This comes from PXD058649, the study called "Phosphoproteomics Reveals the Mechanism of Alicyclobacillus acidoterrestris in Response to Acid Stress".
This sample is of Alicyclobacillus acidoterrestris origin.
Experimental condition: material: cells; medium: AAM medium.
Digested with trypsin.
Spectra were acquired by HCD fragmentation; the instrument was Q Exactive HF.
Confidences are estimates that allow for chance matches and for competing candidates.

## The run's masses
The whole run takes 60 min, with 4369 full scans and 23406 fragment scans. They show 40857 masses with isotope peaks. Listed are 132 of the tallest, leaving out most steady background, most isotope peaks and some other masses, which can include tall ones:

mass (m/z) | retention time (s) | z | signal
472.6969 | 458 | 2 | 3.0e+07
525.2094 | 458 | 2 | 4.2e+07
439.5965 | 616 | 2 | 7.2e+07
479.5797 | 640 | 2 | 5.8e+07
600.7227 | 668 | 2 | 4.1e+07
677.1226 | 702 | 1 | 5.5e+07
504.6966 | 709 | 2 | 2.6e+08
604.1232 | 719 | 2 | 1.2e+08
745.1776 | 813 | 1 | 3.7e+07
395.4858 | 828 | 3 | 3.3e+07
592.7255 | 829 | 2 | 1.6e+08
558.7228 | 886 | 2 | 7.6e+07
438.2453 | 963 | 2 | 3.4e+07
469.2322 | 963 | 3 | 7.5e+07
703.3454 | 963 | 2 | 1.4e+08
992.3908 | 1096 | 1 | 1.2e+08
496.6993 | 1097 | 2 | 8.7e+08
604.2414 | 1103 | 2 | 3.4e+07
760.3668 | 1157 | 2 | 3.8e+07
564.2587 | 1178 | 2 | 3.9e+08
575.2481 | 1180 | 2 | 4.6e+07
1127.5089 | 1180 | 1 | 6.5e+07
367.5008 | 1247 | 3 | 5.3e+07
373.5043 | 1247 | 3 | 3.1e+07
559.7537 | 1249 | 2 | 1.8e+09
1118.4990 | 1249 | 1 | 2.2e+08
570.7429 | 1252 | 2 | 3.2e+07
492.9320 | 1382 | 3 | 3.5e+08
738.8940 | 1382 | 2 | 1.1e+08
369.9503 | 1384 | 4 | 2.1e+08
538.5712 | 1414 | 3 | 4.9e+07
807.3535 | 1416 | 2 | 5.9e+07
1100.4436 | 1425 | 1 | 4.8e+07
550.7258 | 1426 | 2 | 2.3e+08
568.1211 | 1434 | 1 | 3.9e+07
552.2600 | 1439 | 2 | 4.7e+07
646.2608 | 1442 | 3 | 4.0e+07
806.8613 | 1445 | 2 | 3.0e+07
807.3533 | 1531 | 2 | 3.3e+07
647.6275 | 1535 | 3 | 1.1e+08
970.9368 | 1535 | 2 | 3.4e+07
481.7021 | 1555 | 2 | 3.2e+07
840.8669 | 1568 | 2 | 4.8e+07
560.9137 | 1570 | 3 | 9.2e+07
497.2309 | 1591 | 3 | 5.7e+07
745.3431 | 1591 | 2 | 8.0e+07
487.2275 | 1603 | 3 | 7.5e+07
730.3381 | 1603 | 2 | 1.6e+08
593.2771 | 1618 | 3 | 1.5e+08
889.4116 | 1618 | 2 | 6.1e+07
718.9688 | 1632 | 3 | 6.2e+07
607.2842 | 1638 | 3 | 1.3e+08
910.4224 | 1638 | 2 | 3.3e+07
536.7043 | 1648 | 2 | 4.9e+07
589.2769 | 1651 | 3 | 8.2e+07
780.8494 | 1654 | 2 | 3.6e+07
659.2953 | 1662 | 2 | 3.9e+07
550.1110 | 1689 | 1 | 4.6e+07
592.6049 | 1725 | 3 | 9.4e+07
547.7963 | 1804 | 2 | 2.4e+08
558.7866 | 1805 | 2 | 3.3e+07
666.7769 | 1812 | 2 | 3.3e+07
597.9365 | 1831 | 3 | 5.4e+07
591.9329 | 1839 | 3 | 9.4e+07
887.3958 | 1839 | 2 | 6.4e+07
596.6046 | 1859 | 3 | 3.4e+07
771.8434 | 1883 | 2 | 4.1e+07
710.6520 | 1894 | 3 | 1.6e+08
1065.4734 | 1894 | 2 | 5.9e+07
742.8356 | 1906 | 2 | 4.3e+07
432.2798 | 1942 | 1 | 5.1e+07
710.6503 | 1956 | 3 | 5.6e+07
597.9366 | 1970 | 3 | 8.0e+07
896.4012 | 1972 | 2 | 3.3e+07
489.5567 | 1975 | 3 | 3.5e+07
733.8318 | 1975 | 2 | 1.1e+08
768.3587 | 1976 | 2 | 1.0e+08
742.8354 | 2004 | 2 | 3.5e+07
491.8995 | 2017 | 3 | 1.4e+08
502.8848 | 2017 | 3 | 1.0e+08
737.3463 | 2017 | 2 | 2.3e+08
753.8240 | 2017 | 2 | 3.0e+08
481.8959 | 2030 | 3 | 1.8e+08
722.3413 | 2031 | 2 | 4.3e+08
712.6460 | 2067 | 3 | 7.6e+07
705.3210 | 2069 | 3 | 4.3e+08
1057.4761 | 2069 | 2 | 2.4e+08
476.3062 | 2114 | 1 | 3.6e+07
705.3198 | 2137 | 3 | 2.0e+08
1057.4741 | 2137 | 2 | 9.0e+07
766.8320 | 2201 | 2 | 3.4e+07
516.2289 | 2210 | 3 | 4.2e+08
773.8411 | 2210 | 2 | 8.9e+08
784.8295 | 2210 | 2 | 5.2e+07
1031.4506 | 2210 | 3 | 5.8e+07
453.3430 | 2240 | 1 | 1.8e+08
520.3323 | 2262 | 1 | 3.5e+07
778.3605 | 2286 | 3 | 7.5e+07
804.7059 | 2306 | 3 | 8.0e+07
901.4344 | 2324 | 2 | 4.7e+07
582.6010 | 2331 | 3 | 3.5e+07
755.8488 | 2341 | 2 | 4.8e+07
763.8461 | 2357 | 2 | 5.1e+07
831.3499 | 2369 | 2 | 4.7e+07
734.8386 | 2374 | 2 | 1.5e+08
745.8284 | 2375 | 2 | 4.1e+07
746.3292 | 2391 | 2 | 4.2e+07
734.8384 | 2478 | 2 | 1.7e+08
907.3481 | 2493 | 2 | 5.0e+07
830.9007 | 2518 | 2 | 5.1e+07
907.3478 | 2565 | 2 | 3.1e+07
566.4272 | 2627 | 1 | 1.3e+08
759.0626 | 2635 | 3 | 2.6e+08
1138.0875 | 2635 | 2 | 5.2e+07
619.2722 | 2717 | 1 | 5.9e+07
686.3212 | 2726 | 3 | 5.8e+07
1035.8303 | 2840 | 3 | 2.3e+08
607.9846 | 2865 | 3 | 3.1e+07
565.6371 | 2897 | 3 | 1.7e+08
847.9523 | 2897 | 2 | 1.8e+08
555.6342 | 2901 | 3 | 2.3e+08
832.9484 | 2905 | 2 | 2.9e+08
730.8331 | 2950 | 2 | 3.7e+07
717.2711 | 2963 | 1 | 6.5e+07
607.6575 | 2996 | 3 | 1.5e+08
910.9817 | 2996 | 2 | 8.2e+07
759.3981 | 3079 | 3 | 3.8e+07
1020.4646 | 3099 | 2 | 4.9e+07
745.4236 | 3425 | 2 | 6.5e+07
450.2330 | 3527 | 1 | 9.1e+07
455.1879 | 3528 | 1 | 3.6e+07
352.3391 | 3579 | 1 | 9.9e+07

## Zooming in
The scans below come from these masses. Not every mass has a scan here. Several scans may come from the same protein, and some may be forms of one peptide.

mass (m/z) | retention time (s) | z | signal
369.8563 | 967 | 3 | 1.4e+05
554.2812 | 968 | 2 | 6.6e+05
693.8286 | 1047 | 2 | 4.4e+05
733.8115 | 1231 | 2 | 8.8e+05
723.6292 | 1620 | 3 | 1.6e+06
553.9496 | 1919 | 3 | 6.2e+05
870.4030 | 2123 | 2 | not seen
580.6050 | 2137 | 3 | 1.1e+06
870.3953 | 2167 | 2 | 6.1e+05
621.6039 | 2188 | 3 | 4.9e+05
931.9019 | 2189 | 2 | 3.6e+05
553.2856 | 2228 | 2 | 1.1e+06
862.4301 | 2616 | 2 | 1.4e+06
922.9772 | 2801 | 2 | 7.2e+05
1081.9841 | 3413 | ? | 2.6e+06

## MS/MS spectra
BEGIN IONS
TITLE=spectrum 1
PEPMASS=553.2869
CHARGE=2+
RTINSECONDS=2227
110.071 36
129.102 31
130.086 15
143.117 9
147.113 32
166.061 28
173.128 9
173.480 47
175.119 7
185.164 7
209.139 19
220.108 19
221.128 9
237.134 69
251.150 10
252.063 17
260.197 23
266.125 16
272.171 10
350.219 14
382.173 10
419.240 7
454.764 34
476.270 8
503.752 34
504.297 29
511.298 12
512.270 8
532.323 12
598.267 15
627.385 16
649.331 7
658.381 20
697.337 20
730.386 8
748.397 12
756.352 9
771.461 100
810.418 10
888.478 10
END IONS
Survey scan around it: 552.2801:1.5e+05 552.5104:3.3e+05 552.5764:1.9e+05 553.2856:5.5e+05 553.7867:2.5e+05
Ranked matches:
#1 VHIS(ph)ISEIK (98%)
Marked peaks: immonium H = 110.07; y1-18 = 129.10; y1-17 = 130.09; y1 = 147.11; a2 = 209.14; b2 = 237.13; int HI = 251.15; y2 = 260.20; b3 = 350.22; b4-98 = 419.24; y8-98^2 = 454.76; y4 = 476.27; y8^2 = 503.75; precursor-98^2 = 504.30; b5-98 = 532.32; y6-98 = 658.38; b7-98 = 748.40; y6 = 756.35; y7-98 = 771.46

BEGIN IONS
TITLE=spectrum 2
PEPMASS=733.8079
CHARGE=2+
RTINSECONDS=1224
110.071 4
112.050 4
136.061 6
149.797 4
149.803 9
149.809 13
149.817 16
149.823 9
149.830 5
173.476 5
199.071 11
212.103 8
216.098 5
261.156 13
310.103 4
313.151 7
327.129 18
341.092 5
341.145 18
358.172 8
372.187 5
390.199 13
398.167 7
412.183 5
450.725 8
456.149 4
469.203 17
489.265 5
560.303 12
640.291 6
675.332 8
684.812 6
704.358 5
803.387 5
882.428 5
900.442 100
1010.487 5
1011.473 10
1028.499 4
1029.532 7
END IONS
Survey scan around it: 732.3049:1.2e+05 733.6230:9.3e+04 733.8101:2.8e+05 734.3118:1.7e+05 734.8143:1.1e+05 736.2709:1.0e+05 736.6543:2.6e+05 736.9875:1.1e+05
Ranked matches:
#1 AAS(ph)EQPQDAVEGGK (99%)
Marked peaks: b3-98 = 212.10; y3 = 261.16; b4-98 = 341.15; y4-18 = 372.19; y4 = 390.20; int PQDA = 412.18; y9^2 = 450.73; b5-98 = 469.20; y5 = 489.27; y6 = 560.30; int PQDAVE = 640.29; y7 = 675.33; y8 = 803.39; y9-18 = 882.43; y9 = 900.44; y10-18 = 1010.49; y10-17 = 1011.47; y10 = 1028.50

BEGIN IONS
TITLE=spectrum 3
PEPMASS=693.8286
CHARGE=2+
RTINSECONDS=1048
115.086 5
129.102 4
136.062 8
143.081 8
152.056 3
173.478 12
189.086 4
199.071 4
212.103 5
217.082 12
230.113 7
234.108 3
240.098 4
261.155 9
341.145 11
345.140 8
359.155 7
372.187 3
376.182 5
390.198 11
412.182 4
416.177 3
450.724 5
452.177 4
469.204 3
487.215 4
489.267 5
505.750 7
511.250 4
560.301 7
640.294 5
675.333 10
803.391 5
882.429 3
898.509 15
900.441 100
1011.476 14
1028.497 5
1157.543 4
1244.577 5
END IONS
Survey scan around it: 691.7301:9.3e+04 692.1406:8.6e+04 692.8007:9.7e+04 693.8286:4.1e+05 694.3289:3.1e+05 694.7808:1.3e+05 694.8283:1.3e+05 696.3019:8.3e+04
Compared with scan 2, this peptide measures about 79.96 Da lighter. The peaks in common include that scan's y4, y5, y6, y7, y8, y9, y9^2 and y10.
Ranked matches:
#1 AASEQPQDAVEGGK (99%)
Marked peaks: a2 = 115.09; y1-18 = 129.10; b2 = 143.08; int SE-28 = 189.09; int SE-18 = 199.07; b3-18 = 212.10; int SE = 217.08; b3 = 230.11; y3 = 261.16; b4-18 = 341.15; int SEQ = 345.14; b4 = 359.16; y4-18 = 372.19; y4 = 390.20; int PQDA = 412.18; int ASEQ = 416.18; y9^2 = 450.72; b5-18 = 469.20; b5 = 487.22; y5 = 489.27; y10-18^2 = 505.75; int PQDAV = 511.25; y6 = 560.30; int PQDAVE = 640.29; y7 = 675.33; y8 = 803.39; y9-18 = 882.43; y9 = 900.44; y10-17 = 1011.48; y10 = 1028.50; y11 = 1157.54; y12 = 1244.58

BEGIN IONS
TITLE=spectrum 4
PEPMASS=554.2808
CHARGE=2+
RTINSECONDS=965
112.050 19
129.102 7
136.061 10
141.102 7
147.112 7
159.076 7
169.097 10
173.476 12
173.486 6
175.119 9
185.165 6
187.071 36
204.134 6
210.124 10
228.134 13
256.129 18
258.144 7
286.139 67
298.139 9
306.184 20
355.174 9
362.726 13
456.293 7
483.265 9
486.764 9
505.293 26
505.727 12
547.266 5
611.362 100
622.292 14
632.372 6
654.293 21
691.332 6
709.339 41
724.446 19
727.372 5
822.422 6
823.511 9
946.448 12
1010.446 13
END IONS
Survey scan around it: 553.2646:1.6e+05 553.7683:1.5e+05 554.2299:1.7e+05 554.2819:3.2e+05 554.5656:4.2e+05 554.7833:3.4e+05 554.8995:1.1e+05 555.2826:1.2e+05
Ranked matches:
#1 GEVLPQRT(ph)K (99%)
Marked peaks: y1-18 = 129.10; y1 = 147.11; a2 = 159.08; b2 = 187.07; a3 = 258.14; b3 = 286.14; y5-98^2 = 306.18; y5^2 = 355.17; y6-98^2 = 362.73; precursor-98^2 = 505.29; y5-98 = 611.36; y5-18 = 691.33; y5 = 709.34; y6-98 = 724.45; y6 = 822.42; y7-98 = 823.51

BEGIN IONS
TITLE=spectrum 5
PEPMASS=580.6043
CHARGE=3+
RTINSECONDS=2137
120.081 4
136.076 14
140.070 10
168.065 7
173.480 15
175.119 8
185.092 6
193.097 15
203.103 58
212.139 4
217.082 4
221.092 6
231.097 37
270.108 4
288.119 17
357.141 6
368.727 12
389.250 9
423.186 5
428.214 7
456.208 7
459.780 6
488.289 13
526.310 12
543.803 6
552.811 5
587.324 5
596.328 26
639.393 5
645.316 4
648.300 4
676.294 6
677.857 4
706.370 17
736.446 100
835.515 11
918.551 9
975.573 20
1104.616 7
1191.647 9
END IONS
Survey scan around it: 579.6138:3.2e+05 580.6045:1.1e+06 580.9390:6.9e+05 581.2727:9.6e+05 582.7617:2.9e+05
Ranked matches:
#1 TEGYSEGT(ph)VPLHTLR (99%)
Marked peaks: immonium Y = 136.08; y1 = 175.12; int GY-28 = 193.10; a2 = 203.10; int SE = 217.08; int GY = 221.09; b2 = 231.10; b3-18 = 270.11; b3 = 288.12; y6^2 = 368.73; y3 = 389.25; y8-98^2 = 459.78; y9-98^2 = 488.29; y4 = 526.31; y10-98^2 = 552.81; y11-98^2 = 596.33; y5 = 639.39; y11^2 = 645.32; y12-98^2 = 677.86; y13-98^2 = 706.37; y6 = 736.45; y7 = 835.52; y8-98 = 918.55; y9-98 = 975.57; y10-98 = 1104.62; y11-98 = 1191.65

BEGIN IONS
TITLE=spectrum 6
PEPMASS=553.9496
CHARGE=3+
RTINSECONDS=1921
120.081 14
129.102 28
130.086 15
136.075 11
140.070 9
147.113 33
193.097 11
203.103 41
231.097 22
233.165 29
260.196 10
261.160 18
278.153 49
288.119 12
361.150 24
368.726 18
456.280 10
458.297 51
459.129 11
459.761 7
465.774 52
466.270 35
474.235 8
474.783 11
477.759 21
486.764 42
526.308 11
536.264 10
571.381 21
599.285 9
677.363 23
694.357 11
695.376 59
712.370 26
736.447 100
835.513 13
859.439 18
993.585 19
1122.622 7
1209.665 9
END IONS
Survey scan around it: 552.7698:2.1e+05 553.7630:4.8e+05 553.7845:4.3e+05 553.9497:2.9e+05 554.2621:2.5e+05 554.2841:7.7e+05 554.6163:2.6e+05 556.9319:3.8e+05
Compared with scan 5, the neutral mass is about 79.96 Da lighter. Shared peaks include that scan's b2, b3, y4, y6, y6^2 and y7.
Ranked matches:
#1 TEGYSEGTVPLHTLR (99%)
Marked peaks: immonium Y = 136.08; a2 = 203.10; b2 = 231.10; b3 = 288.12; y6^2 = 368.73; y4 = 526.31; y6 = 736.45; y7 = 835.51; y9 = 993.59; y10 = 1122.62; y11 = 1209.67

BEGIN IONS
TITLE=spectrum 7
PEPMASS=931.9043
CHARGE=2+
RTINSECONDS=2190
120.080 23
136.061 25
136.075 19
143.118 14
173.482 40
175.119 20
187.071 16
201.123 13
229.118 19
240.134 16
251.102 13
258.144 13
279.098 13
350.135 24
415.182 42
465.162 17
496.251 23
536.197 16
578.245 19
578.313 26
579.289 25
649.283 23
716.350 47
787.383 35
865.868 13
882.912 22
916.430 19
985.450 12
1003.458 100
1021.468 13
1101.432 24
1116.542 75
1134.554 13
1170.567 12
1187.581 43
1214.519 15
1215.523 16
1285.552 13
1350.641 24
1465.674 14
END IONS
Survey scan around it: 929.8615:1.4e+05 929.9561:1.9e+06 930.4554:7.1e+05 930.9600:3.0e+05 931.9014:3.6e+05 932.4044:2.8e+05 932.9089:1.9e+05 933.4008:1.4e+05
Ranked matches:
#1 ADIDYALSEAHT(ph)TYGR (95%)
Marked peaks: immonium Y = 136.08; y1 = 175.12; b2 = 187.07; int LS = 201.12; int DI = 229.12; int DY-28 = 251.10; int DY = 279.10; int DYA = 350.14; b4 = 415.18; y4 = 496.25; b5 = 578.25; y5-98 = 579.29; b6 = 649.28; y6-98 = 716.35; y7-98 = 787.38; precursor-98^2 = 882.91; y8-98 = 916.43; y9-98 = 1003.46; y9 = 1101.43; y10-98 = 1116.54; y11-98 = 1187.58; y10 = 1214.52; y10 13C = 1215.52; y11 = 1285.55; y12-98 = 1350.64; y13-98 = 1465.67

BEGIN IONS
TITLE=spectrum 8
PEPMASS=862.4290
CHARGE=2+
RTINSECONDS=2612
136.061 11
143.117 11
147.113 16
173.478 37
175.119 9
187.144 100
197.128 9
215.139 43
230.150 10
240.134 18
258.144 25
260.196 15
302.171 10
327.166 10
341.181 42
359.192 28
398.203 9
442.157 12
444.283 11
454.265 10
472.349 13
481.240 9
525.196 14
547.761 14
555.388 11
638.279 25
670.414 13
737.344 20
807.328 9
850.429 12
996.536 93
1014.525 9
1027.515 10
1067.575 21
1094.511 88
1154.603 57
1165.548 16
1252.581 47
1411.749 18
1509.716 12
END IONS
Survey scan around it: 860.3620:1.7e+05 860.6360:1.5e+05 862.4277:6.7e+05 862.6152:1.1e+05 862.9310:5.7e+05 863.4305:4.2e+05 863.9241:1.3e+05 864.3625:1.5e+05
Ranked matches:
#1 TISGISAPNDDT(ph)LVIK (99%)
Marked peaks: y1 = 147.11; a2 = 187.14; b2-18 = 197.13; b2 = 215.14; int ISG-18 = 240.13; int ISG = 258.14; y2 = 260.20; b3 = 302.17; b4-18 = 341.18; b4 = 359.19; int PNDD = 442.16; b5-18 = 454.27; y4 = 472.35; y9^2 = 547.76; y5-98 = 555.39; y6-98 = 670.41; y9-98 = 996.54; y10-98 = 1067.58; y9 = 1094.51; y11-98 = 1154.60; y10 = 1165.55; y11 = 1252.58; y14-98 = 1411.75; y14 = 1509.72

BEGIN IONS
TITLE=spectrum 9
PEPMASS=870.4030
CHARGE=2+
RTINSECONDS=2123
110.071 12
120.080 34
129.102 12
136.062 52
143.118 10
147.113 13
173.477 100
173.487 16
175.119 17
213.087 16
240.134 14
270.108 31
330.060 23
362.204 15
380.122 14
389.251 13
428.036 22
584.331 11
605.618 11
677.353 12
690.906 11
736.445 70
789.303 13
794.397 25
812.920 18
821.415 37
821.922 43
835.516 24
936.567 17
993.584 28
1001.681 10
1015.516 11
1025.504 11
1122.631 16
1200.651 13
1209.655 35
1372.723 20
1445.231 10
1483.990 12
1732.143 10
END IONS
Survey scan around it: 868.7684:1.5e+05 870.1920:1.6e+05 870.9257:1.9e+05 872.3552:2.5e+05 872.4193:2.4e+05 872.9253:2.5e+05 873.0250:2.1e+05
Same neutral mass as scan 5, at another charge and at about the same time. A modification may sit on another residue here, which would move the fragments between the two sites. Shared peaks include scan 5's y1, y3, y6 and y7.
Ranked matches:
#1 T(ph)EGYSEGTVPLHTLR (99%)
Marked peaks: immonium H = 110.07; y1 = 175.12; b2-98 = 213.09; b3-98 = 270.11; y3 = 389.25; y6 = 736.45; precursor-98^2 = 821.42; precursor-98^2 13C = 821.92; y7 = 835.52; y8 = 936.57; y9 = 993.58; y10 = 1122.63; y11 = 1209.66; y12 = 1372.72

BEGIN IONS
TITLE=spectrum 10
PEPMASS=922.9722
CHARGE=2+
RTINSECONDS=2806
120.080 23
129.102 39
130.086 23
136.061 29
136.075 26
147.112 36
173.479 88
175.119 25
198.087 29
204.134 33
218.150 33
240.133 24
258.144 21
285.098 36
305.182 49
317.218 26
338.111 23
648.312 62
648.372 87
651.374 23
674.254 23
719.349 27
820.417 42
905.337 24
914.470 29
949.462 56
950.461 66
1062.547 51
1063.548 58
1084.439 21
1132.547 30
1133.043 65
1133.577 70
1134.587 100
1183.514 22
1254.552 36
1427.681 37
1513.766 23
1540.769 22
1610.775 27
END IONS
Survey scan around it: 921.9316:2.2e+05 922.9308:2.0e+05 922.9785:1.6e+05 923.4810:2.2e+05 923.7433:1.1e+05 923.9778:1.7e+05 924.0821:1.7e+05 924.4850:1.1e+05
Ranked matches:
#1 GGSEVDALRNSLNNLTGK (60%)
Marked peaks: y1-18 = 129.10; y1-17 = 130.09; y1 = 147.11; y2 = 204.13; y3 = 305.18; precursor-17^2 = 914.47; b14 = 1427.68; b15 = 1540.77

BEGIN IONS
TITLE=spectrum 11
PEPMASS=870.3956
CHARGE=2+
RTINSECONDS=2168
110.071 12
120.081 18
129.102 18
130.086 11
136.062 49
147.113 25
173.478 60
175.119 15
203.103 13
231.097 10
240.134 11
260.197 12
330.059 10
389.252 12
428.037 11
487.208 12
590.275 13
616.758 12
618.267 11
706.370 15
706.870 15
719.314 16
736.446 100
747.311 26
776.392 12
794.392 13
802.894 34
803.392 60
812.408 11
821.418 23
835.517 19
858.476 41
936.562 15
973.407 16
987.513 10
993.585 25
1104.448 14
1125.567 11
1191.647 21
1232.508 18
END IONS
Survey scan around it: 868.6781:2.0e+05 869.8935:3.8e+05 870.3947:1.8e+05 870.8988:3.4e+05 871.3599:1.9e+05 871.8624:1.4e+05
Same neutral mass as scan 5, at another charge. A modification may sit on another residue here, which would move the fragments between the two sites. Shared peaks include scan 5's b2, y1, y3, y6 and y7.
Ranked matches:
#1 TEGYS(ph)EGTVPLHTLR (90%)
Marked peaks: immonium H = 110.07; y1 = 175.12; a2 = 203.10; b2 = 231.10; y3 = 389.25; y13-98^2 = 706.37; y13-98^2 13C = 706.87; y6 = 736.45; precursor-98^2 = 821.42; y7 = 835.52; y8 = 936.56; y9 = 993.59; y11-98 = 1191.65

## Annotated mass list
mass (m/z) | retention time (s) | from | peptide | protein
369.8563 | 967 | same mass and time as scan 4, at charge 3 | GEVLPQRT(ph)K | rpsC
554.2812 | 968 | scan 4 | GEVLPQRT(ph)K | rpsC
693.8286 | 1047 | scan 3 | AASEQPQDAVEGGK | rpsC
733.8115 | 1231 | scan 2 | AAS(ph)EQPQDAVEGGK | rpsC
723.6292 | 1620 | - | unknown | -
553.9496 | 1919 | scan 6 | TEGYSEGTVPLHTLR | rpsC
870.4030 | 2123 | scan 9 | T(ph)EGYSEGTVPLHTLR | rpsC
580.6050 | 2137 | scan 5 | TEGYSEGT(ph)VPLHTLR | rpsC
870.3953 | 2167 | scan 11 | TEGYS(ph)EGTVPLHTLR | rpsC
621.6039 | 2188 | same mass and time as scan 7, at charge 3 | ADIDYALSEAHT(ph)TYGR | rpsC
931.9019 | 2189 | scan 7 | ADIDYALSEAHT(ph)TYGR | rpsC
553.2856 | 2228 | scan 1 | VHIS(ph)ISEIK | rpsC
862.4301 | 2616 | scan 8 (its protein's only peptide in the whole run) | TISGISAPNDDT(ph)LVIK | ABC transporter substrate-binding protein (T0BC88) (rests on one peptide)
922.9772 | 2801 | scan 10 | GGSEVDALRNSLNNLTGK (uncertain) | rpsC, if the peptide is right
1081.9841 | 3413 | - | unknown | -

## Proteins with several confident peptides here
- Scans 1, 2, 3, 4, 5, 6, 7, 9 and 11: 5 peptides of Small ribosomal subunit protein uS3 (rpsC, T0BPA8). These scans cover residues 99-107, 165-195 and 205-227 of its 227 residues. Scan 10 may belong here too.